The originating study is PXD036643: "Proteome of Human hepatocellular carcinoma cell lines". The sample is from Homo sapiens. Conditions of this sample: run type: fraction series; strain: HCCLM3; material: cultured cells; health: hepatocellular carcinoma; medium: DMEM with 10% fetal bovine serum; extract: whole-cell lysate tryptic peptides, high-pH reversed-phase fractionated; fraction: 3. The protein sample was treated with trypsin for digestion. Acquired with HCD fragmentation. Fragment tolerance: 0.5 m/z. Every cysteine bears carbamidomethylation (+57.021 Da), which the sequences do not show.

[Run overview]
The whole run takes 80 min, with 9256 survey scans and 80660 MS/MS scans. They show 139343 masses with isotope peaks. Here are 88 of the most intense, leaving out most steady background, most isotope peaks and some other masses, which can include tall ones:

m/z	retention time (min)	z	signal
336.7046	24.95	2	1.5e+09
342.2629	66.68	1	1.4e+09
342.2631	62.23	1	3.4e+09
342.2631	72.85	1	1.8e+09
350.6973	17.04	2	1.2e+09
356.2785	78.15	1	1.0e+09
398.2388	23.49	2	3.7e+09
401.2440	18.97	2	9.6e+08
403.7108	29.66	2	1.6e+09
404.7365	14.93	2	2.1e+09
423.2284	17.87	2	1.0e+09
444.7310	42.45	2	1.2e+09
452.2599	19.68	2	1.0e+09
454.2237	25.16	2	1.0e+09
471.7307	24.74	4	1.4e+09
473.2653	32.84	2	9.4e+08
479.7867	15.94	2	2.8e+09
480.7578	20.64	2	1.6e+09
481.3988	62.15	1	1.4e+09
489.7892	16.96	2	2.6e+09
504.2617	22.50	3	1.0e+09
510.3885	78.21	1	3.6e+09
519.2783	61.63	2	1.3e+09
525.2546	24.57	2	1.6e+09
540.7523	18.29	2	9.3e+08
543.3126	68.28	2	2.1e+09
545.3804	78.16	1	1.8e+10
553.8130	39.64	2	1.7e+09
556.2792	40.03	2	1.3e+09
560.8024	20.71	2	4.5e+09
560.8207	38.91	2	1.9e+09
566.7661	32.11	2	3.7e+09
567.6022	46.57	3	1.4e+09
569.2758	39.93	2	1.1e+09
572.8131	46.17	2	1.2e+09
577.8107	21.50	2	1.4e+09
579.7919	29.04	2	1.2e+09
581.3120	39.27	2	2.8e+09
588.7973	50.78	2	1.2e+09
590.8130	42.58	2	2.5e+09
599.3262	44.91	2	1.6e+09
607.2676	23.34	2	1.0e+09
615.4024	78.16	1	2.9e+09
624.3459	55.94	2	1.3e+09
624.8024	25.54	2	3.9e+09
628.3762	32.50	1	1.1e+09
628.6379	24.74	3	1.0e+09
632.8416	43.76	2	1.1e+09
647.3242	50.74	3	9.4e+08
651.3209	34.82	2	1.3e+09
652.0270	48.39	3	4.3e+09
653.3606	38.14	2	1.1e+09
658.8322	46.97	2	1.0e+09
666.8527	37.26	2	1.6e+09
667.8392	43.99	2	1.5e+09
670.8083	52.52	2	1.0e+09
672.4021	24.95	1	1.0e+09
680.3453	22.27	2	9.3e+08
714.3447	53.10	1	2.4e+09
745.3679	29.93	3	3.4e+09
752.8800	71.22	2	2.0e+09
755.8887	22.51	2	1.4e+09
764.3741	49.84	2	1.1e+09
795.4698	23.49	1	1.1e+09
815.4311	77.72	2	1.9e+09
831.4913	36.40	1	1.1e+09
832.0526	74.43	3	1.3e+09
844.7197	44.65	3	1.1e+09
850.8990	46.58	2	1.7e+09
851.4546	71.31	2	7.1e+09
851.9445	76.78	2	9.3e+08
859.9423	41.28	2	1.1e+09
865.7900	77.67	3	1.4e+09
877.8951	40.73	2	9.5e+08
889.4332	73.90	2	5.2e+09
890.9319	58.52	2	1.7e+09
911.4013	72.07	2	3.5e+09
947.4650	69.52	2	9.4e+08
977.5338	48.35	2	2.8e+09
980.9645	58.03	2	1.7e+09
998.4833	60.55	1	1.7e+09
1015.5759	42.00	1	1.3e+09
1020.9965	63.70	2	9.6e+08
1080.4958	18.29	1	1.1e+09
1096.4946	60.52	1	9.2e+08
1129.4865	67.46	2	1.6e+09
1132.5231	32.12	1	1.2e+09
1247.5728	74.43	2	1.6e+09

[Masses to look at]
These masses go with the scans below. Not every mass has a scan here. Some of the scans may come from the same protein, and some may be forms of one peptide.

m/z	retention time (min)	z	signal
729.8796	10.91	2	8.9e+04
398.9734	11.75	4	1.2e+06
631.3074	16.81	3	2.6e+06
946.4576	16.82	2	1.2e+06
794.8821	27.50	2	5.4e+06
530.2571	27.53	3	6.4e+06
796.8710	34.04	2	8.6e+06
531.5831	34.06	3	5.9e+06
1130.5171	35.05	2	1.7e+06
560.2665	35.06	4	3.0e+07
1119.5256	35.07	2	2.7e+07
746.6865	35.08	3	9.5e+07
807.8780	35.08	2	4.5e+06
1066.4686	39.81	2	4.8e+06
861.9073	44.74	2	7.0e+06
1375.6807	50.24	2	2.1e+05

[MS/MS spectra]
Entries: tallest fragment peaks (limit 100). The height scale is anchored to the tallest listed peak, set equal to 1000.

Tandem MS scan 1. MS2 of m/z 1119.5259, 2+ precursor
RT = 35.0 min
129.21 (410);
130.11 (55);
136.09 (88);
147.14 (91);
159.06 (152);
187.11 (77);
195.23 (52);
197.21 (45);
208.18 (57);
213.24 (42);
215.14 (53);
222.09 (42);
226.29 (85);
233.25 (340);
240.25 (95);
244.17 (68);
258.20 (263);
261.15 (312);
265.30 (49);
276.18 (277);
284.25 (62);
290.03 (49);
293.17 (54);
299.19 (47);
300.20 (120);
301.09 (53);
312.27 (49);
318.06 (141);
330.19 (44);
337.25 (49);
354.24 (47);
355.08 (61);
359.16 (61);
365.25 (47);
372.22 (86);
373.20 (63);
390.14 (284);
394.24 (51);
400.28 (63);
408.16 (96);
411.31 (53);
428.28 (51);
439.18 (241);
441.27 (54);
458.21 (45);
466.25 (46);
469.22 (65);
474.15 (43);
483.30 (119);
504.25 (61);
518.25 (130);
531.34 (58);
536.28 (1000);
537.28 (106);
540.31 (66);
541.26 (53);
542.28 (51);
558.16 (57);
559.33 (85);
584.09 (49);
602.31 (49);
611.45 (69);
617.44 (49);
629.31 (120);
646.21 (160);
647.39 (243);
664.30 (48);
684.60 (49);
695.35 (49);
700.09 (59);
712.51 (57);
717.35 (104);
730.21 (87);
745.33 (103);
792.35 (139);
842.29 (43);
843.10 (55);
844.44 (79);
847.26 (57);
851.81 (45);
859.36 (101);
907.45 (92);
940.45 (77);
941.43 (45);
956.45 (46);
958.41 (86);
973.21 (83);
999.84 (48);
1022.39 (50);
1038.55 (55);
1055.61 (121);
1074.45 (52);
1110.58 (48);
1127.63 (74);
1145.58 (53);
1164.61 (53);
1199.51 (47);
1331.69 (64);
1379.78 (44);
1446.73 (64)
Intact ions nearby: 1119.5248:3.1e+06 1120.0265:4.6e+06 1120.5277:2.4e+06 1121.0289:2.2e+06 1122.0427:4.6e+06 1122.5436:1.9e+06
Candidate sequences:
- KLGEMWNNTAADDKQPYEK, probability 0.99
From: High mobility group protein B1 (HMGB1, P09429)
Fragment matches:
147.14  y1
276.18  y2
439.18  y3
536.28  y4
664.30  y5
792.35  y6
907.45  y7
1022.39  y8
1164.61  y10
1055.61  y18^2+
299.19  b3
428.28  b4
559.33  b5
745.33  b6
859.36  b7
1074.45  b9
1145.58  b10
1331.69  b12
1446.73  b13
129.21  y1-18
258.20  y2-18
518.25  y4-18
646.21  y5-18
411.31  b4-17
842.29  b7-17
956.45  b8-17
1199.51  b11-17
400.28  a4
531.34  a5
717.35  a6
1110.58  p-18^2+
136.09  immonium Y
159.06  immonium W
537.28  y4 isotope

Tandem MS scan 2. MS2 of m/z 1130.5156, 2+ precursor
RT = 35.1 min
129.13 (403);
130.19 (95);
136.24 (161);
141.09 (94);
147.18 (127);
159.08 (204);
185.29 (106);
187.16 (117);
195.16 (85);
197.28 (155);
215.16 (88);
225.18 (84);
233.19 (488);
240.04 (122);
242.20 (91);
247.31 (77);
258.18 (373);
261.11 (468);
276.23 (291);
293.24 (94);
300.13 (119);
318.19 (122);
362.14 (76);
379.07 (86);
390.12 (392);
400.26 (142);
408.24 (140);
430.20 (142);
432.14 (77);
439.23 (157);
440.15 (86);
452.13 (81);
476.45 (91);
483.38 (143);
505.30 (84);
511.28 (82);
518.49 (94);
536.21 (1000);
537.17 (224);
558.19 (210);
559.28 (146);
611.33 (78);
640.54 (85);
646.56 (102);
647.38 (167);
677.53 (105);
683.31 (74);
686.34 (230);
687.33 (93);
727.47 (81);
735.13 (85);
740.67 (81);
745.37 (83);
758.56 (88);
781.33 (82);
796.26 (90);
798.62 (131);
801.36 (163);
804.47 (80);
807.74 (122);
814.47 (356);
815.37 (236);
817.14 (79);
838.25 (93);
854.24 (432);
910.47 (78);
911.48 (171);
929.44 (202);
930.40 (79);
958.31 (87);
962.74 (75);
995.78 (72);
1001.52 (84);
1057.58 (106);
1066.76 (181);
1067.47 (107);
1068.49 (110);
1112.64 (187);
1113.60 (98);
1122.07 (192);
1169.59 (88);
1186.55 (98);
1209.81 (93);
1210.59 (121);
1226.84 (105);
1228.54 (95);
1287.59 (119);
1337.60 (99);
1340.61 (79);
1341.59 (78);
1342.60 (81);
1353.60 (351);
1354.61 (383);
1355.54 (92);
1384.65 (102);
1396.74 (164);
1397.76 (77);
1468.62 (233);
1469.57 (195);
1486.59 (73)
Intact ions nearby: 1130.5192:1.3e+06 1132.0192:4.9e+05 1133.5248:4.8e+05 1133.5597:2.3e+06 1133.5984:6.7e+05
Relative to scan 1, the neutral mass is about 21.98 Da heavier. The peaks in common include scan 1's b6, y1, y2, y3 and y4. Shifted by that mass, divided by the ion's charge: scan 1's b13 to 1468.62, y7 to 929.44, y10 to 1186.55, y18^2+ to 1066.76.
Candidate sequences:
- KLGEMWNNTAADDKQPYEK with a sodium ion in place of a proton (+21.982 Da) (unlocalised), probability 0.90
From: High mobility group protein B1 (HMGB1, P09429)
Fragment matches:
147.18  y1
276.23  y2
439.23  y3
536.21  y4
929.44  y7
1186.55  y10
1287.59  y11
758.56  y13^2+
1066.76  y18^2+
242.20  b2
745.37  b6
1468.62  b13
129.13  y1-18
258.18  y2-18
647.38  y5-17
1384.65  y12-17
225.18  b2-17
727.47  b6-18
400.26  a4
911.48  y7-18 or b16^2+
136.24  immonium Y
159.08  immonium W
537.17  y4 isotope
930.40  y7 isotope
1469.57  b13 isotope

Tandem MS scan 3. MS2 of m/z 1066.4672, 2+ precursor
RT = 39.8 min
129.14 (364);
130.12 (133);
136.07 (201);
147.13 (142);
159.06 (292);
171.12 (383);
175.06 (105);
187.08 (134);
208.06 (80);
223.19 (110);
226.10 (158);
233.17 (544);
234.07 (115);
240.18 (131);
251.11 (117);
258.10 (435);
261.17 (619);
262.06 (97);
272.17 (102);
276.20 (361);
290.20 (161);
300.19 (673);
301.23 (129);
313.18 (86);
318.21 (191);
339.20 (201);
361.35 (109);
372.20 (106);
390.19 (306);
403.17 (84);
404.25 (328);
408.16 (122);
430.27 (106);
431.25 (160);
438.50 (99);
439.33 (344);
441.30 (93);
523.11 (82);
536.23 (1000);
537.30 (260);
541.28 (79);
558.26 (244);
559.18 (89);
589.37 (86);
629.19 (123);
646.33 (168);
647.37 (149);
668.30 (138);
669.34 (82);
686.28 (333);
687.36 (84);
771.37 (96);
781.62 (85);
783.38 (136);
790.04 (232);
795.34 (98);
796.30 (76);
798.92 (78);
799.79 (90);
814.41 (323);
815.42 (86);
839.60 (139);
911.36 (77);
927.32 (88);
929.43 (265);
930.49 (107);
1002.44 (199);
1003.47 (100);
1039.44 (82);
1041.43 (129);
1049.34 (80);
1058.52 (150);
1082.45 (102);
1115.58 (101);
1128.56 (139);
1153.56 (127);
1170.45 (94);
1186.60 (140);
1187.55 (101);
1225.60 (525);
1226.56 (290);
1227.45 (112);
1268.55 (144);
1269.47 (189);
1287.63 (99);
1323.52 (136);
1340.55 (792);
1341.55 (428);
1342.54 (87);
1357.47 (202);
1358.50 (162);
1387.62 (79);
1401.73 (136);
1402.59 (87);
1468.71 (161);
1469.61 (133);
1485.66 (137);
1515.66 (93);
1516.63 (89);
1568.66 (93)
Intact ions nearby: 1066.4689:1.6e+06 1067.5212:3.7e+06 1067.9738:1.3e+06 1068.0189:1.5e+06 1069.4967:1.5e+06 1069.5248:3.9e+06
Relative to scan 2, this peptide measures about 128.10 Da lighter. The peaks in common include scan 2's y1, y2, y3, y4, y10 and y11. Moved by the same mass: scan 2's b13 to 1340.55 (b12 here).
Candidate sequences:
- LGEMWNNTAADDKQPYEK with a sodium ion in place of a proton (+21.982 Da) (unlocalised), probability 0.90
From: High mobility group protein B1 (HMGB1, P09429)
Fragment matches:
147.13  y1
276.20  y2
439.33  y3
536.23  y4
1115.58  y9
558.26  y9^2+
1186.60  y10
1287.63  y11
1401.73  y12
1515.66  y13
171.12  b2
300.19  b3
431.25  b4
1340.55  b12
1468.71  b13
798.92  b14^2+
129.14  y1-18
646.33  y5-18
911.36  y7-18
1323.52  b12-17
272.17  a3
403.17  a4
589.37  a5
1568.66  a14
929.43  y7 or b8-17
136.07  immonium Y
159.06  immonium W
537.30  y4 isotope
1187.55  y10 isotope
1341.55  b12 isotope
1402.59  y12 isotope
1469.61  b13 isotope
1516.63  y13 isotope

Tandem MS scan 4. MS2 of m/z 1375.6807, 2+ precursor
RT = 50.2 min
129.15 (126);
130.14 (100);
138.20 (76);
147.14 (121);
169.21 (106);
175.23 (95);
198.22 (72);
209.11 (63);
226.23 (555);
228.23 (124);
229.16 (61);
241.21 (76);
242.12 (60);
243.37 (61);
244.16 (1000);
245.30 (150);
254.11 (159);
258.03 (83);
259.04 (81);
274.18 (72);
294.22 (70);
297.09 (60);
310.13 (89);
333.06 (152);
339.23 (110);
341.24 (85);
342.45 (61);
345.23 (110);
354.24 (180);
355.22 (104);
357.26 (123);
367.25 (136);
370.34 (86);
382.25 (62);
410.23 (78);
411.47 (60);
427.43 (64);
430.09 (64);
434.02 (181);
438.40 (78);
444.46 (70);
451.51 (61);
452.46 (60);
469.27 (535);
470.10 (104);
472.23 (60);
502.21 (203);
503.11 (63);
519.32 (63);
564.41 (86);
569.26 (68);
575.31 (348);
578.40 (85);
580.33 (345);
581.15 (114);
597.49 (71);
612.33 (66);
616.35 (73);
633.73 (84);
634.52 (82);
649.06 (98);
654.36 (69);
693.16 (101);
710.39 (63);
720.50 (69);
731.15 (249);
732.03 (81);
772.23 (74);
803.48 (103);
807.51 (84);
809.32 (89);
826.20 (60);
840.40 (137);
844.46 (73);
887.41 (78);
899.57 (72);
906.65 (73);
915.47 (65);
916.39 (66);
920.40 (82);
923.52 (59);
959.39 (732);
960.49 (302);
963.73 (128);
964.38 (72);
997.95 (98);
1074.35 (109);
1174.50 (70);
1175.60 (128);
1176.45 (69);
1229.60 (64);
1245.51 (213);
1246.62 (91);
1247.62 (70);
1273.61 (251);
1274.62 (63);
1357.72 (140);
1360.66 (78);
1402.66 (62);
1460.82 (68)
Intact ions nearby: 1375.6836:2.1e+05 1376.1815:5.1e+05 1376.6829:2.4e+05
Candidate sequences:
- TREDNDLDSQVSQEGLGPVLQPQPK, probability 0.99
From: HCLS1-associated protein X-1 (HAX1, O00165)
Fragment matches:
147.14  y1
244.16  y2
469.27  y4
710.39  y6
906.65  y8
258.03  b2
502.21  b4
616.35  b5
731.15  b6
844.46  b7
959.39  b8
1174.50  b10
1273.61  b11
1360.66  b12
129.15  y1-18
226.23  y2-18
354.24  y3-18
580.33  y5-17
1460.82  y14-17
241.21  b2-17
809.32  b14^2+ or y7
470.10  y4 isotope
503.11  b4 isotope
581.15  y5-17 isotope
732.03  b6 isotope
960.49  b8 isotope
1274.62  b11 isotope

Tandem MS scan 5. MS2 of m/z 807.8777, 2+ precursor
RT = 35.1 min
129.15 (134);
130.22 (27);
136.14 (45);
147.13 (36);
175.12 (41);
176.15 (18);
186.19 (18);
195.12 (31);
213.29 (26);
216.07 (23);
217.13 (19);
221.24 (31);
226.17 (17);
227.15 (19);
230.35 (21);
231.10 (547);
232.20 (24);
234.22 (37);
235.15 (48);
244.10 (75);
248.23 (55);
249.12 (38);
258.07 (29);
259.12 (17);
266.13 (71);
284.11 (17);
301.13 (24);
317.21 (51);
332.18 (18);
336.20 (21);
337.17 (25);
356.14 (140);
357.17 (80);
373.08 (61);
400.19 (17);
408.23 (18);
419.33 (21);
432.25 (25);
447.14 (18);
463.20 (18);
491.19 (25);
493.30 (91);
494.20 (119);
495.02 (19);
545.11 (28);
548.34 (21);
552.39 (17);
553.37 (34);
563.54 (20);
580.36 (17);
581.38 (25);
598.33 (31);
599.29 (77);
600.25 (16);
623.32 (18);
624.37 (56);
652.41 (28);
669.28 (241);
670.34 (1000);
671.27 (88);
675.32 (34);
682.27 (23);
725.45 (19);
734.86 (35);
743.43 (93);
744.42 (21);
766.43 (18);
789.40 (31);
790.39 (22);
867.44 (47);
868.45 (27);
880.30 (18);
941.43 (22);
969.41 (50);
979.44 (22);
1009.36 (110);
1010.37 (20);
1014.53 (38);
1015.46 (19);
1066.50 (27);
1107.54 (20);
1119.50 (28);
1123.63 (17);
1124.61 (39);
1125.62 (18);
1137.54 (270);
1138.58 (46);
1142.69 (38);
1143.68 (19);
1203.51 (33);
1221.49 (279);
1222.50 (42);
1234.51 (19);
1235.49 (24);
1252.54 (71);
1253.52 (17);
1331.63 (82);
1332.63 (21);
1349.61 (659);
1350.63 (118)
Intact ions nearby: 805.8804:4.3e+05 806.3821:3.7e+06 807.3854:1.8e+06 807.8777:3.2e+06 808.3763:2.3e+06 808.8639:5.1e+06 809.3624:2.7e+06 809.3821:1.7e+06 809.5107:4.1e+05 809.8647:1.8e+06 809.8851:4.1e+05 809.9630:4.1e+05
Candidate sequences:
- KHPDASVNFSEFSK with a sodium ion in place of a proton (+21.982 Da); the site is not settled, probability 0.90
From: High mobility group protein B1 (HMGB1, P09429)
Fragment matches:
147.13  y1
234.22  y2
1137.54  y10
1252.54  y11
1349.61  y12
675.32  y12^2+
266.13  b2
129.15  y1-18
216.07  y2-18
1119.50  y10-18
1235.49  y11-17
1331.63  y12-18
248.23  b2-18
1138.58  y10 isotope
1253.52  y11 isotope
1350.63  y12 isotope

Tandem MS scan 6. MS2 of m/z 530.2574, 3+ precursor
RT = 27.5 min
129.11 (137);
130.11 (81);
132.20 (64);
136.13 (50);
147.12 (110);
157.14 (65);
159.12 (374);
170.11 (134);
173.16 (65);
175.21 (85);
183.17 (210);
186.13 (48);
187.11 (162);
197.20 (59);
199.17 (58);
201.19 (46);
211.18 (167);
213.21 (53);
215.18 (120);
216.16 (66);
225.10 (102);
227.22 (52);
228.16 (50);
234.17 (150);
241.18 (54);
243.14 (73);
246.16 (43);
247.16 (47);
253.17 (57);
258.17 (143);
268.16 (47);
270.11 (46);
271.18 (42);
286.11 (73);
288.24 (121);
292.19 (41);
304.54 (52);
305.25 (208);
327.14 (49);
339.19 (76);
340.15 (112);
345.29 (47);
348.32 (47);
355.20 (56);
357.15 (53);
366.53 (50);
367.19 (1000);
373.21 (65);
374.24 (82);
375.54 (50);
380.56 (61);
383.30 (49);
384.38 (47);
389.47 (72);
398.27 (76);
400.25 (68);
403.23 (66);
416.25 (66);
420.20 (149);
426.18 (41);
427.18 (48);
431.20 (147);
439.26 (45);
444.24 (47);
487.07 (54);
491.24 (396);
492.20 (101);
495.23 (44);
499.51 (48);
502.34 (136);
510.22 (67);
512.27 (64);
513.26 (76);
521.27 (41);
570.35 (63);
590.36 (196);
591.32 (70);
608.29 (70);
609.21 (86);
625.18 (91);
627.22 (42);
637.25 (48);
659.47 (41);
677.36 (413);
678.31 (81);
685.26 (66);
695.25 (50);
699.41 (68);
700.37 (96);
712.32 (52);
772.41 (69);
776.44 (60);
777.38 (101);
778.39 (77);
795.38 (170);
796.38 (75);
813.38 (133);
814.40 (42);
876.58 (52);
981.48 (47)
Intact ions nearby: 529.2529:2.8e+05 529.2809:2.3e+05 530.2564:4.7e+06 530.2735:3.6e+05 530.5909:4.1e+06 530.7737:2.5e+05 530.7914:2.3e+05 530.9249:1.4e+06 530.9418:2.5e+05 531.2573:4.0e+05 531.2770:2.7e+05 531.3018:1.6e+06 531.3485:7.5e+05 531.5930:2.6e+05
Candidate sequences:
- WVSHDSTVSVADASK, probability 0.99
From: Actin-related protein 2/3 complex subunit 1A (ARPC1A, Q92747)
Fragment matches:
147.12  y1
234.17  y2
305.25  y3
420.20  y4
491.24  y5
590.36  y6
677.36  y7
339.19  y7^2+
776.44  y8
439.26  y9^2+
609.21  y12^2+
286.11  b2
373.21  b3
187.11  b3^2+
510.22  b4
625.18  b5
712.32  b6
813.38  b7
129.11  y1-18
288.24  y3-17
403.23  y4-17
268.16  b2-18
355.20  b3-18
795.38  b7-18
258.17  a2
159.12  immonium W
591.32  y6 isotope
796.38  b7-18 isotope
814.40  b7 isotope

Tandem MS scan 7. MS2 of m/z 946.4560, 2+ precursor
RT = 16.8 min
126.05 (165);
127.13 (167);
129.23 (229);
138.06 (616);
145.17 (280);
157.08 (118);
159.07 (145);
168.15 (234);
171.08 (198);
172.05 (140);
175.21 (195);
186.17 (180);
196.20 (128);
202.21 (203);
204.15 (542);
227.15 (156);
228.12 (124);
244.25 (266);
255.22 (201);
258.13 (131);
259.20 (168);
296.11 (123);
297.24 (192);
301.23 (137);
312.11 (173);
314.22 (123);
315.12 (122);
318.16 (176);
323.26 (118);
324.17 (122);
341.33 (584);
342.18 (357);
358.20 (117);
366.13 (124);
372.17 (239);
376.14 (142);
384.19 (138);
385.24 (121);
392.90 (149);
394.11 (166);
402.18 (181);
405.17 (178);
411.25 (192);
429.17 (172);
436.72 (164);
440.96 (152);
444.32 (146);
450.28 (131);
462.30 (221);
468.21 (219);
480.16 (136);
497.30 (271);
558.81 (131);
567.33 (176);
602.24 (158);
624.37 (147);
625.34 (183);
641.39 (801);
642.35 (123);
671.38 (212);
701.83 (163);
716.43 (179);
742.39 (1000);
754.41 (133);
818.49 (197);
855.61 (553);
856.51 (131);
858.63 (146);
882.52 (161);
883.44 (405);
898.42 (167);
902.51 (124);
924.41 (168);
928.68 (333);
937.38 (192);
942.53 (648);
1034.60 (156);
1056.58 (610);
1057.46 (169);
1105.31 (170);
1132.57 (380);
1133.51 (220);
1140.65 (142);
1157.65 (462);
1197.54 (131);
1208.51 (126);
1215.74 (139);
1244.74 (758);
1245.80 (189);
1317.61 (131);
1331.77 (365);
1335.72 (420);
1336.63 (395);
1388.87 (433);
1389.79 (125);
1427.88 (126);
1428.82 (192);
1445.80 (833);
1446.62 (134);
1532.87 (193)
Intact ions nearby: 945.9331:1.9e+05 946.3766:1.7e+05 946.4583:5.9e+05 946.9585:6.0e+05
Candidate sequences:
- GGGTSSGGSSTNSLTGSRPPK, probability 0.99
From: Early estrogen-induced gene 1 protein (EEIG1, Q5T9C2)
Fragment matches:
244.25  y2
341.33  y3
497.30  y4
641.39  y6
742.39  y7
855.61  y8
942.53  y9
1056.58  y10
1157.65  y11
1244.74  y12
1331.77  y13
1388.87  y14
1445.80  y15
1532.87  y16
129.23  y1-18
227.15  y2-17
323.26  y3-18
624.37  y6-17
1140.65  y11-17
1428.82  y15-17
255.22  b4-18
429.17  b6-18
818.49  b11-18
1132.57  b14-18
937.38  p-18^2+
642.35  y6 isotope
856.51  y8 isotope
1057.46  y10 isotope
1245.80  y12 isotope
1389.79  y14 isotope
1446.62  y15 isotope

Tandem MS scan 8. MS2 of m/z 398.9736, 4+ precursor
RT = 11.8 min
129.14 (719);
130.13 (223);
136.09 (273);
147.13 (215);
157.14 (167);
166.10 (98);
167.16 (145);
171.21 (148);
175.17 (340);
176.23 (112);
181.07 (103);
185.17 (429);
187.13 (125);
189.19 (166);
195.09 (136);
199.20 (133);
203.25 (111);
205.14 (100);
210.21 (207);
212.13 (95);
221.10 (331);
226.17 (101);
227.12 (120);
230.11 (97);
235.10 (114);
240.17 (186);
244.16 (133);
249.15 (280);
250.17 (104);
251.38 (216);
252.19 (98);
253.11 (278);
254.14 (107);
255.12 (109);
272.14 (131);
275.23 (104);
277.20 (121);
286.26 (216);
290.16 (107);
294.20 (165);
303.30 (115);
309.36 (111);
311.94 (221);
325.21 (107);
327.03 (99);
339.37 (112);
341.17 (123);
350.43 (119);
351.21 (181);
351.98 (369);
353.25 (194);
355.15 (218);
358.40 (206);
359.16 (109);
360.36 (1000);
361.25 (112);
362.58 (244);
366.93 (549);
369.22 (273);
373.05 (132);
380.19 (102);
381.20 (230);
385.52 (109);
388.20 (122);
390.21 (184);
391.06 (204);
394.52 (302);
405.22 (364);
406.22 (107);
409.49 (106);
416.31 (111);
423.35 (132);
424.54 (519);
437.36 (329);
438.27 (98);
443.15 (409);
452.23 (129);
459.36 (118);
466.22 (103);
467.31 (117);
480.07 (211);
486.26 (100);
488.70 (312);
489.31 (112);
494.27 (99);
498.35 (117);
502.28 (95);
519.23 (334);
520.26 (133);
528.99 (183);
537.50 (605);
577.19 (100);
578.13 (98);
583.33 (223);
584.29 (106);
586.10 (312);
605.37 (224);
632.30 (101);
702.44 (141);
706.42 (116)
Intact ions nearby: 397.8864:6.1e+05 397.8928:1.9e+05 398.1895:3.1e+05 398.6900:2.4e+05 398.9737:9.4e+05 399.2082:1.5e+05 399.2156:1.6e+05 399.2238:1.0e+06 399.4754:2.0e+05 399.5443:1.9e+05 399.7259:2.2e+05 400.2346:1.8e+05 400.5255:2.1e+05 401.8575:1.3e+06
Candidate sequences:
- EHRPPEKPPRPPR, probability 0.99
From: Early estrogen-induced gene 1 protein (EEIG1, Q5T9C2)
Fragment matches:
175.17  y1
272.14  y2
369.22  y3
185.17  y3^2+
360.36  y6^2+
424.54  y7^2+
537.50  y9^2+
586.10  y10^2+
443.15  y11^3+
423.35  b3
486.26  b8^2+
405.22  b3-18
488.70  y8^2+ or y12^3+
394.52  p-18^4+
406.22  b3-18 isotope

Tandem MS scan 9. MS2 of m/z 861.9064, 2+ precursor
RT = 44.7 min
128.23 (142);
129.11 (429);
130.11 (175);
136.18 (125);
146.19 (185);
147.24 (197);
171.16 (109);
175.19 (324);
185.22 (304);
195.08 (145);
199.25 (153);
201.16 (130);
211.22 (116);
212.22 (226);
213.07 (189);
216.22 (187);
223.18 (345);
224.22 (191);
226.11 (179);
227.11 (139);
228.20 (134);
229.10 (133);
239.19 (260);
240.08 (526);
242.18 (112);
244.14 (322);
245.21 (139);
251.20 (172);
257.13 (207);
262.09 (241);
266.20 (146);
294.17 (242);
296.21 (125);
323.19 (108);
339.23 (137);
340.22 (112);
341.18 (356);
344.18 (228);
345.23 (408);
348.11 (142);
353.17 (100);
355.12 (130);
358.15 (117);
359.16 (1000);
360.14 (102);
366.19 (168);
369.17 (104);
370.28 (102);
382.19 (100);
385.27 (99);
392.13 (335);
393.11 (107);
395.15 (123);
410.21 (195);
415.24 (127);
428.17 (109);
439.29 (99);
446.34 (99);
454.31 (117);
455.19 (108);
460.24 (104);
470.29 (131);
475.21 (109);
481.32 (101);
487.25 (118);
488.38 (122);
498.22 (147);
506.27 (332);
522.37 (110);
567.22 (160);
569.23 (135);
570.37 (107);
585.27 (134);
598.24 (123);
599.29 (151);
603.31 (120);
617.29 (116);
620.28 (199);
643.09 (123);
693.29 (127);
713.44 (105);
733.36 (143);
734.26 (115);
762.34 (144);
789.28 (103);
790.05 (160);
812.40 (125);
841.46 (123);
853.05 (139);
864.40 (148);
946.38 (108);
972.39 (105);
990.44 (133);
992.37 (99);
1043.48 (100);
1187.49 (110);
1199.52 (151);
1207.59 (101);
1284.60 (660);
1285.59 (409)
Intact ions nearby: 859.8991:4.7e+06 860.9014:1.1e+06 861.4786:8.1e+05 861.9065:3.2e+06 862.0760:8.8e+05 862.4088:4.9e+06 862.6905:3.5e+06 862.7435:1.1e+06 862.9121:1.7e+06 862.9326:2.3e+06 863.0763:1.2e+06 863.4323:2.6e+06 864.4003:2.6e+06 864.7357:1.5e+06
Candidate sequences:
- QQTSASQQMLNFPDK, probability 0.99
From: SWI/SNF complex subunit SMARCC2 (SMARCC2, Q8TAQ2)
Fragment matches:
147.24  y1
262.09  y2
359.16  y3
506.27  y4
620.28  y5
733.36  y6
864.40  y7
992.37  y8
1207.59  y10
257.13  b2
358.15  b3
603.31  b6
990.44  b9
129.11  y1-18
244.14  y2-18
239.19  b2-18
240.08  b2-17
341.18  b3-17
428.17  b4-17
498.22  b5-18
585.27  b6-18
841.46  b8-18
972.39  b9-18
1199.52  b11-18
853.05  p-18^2+
360.14  y3 isotope

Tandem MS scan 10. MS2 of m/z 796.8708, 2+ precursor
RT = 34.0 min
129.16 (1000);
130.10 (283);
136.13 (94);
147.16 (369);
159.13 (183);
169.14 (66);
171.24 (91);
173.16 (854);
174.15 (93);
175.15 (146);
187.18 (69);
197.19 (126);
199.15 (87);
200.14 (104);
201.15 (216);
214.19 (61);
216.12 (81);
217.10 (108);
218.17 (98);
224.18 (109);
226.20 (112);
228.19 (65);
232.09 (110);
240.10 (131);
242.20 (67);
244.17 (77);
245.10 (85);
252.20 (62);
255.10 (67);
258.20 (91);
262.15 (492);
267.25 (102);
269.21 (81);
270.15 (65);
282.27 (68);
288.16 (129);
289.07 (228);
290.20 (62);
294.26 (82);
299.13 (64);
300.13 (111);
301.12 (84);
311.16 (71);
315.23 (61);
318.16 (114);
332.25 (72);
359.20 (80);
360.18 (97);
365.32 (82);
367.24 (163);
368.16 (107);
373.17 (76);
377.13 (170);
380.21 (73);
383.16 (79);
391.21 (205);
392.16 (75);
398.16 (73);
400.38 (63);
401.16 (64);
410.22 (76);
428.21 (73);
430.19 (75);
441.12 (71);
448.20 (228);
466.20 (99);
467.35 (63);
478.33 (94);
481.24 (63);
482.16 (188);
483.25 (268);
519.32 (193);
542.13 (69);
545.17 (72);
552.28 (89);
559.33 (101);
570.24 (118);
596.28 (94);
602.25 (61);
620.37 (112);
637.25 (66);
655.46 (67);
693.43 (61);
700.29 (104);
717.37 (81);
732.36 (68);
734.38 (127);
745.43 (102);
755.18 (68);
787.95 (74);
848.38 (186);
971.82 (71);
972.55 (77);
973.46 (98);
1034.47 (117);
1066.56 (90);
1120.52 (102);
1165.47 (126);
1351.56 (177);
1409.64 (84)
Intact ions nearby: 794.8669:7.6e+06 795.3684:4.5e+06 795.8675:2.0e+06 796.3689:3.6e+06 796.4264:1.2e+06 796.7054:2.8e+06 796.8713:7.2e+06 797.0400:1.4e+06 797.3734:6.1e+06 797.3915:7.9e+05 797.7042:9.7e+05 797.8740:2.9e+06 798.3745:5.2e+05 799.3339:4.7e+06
Against scan 1, this peptide measures about 645.31 Da lighter. The peaks in common include scan 1's b3, b4, b5, b6 and y1. Shifted by that mass: scan 1's y7 to 262.15 (y2 here), y8 to 377.13 (y3 here), y10 to 519.32 (y5 here).
Candidate sequences:
- KLGEMWNNTAADDK, probability 0.99
From: High mobility group protein B1 (HMGB1, P09429) (or a close relative)
Fragment matches:
147.16  y1
262.15  y2
377.13  y3
448.20  y4
519.32  y5
620.37  y6
734.38  y7
848.38  y8
1034.47  y9
1165.47  y10
1351.56  y12
242.20  b2
299.13  b3
428.21  b4
559.33  b5
745.43  b6
973.46  b8
129.16  y1-18
244.17  y2-18
245.10  y2-17
359.20  y3-18
360.18  y3-17
602.25  y6-18
224.18  b2-18
282.27  b3-17
410.22  b4-18
542.13  b5-17
214.19  a2
400.38  a4
717.37  a6
787.95  p-18^2+
159.13  immonium W

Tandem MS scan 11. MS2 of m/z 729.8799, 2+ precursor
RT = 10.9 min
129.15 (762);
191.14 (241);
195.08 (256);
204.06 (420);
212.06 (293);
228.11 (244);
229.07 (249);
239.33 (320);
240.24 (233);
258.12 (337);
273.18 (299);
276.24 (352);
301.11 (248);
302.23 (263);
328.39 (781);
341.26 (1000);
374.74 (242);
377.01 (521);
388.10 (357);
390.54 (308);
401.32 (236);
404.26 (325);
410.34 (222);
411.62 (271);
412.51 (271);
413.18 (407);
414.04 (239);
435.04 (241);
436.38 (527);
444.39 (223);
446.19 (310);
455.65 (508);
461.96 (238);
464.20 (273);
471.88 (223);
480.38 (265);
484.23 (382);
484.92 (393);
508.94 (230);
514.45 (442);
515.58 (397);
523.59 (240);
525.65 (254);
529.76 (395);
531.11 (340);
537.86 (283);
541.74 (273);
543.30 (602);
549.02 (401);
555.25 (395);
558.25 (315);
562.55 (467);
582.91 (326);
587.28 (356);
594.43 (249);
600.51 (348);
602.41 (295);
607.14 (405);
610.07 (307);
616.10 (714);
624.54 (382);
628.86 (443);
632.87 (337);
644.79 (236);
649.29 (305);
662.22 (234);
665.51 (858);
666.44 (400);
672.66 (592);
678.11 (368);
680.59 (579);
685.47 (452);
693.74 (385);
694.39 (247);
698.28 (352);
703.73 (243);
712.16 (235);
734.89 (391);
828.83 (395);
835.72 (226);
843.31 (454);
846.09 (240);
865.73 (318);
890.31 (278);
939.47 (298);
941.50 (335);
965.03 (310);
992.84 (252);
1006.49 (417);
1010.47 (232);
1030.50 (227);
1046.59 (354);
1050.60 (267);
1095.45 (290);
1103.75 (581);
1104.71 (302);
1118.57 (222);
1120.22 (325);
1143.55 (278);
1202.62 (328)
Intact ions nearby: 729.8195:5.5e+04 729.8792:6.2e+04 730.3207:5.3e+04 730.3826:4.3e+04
Candidate sequences:
- KGAVGASVTSSTHEK, probability 0.99
From: DNA-directed RNA polymerase III subunit RPC2 (POLR3B, Q9NW08)
Fragment matches:
276.24  y2
514.45  y4
1046.59  y10
1103.75  y11
1202.62  y12
484.23  b6
129.15  y1-18
229.07  a3
413.18  y3 or b5
1104.71  y11 isotope

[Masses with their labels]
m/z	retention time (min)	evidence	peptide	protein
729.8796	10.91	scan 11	KGAVGASVTSSTHEK	POLR3B
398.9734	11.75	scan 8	EHRPPEKPPRPPR	EEIG1
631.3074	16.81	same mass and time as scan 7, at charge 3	GGGTSSGGSSTNSLTGSRPPK	EEIG1
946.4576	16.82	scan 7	GGGTSSGGSSTNSLTGSRPPK	EEIG1
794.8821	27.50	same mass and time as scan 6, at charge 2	WVSHDSTVSVADASK	ARPC1A
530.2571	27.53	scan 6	WVSHDSTVSVADASK	ARPC1A
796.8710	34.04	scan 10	KLGEMWNNTAADDK	HMGB1 (or a close relative)
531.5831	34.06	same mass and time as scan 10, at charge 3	KLGEMWNNTAADDK	HMGB1 (or a close relative)
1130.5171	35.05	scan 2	KLGEMWNNTAADDKQPYEK with a sodium ion in place of a proton (+21.982 Da); the site is not settled	HMGB1
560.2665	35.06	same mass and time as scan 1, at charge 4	KLGEMWNNTAADDKQPYEK	HMGB1
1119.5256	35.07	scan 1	KLGEMWNNTAADDKQPYEK	HMGB1
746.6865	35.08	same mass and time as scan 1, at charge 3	KLGEMWNNTAADDKQPYEK	HMGB1
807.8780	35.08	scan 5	KHPDASVNFSEFSK + a sodium ion in place of a proton (+21.982 Da) (site open)	HMGB1
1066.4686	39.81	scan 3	LGEMWNNTAADDKQPYEK + a sodium ion in place of a proton (+21.982 Da) (site open)	HMGB1
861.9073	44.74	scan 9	QQTSASQQMLNFPDK	SMARCC2
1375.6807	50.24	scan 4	TREDNDLDSQVSQEGLGPVLQPQPK	HAX1

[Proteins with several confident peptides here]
- Scans 1, 2, 3, 5 and 10: 4 peptides of High mobility group protein B1 (HMGB1, P09429). These scans cover residues 30-43 and 128-146 of its 215 residues. 1 of the peptides could also come from a close relative.
- Scans 7 and 8: 2 peptides of Early estrogen-induced gene 1 protein (EEIG1, Q5T9C2). These scans cover residues 177-197 and 284-296 of its 384 residues.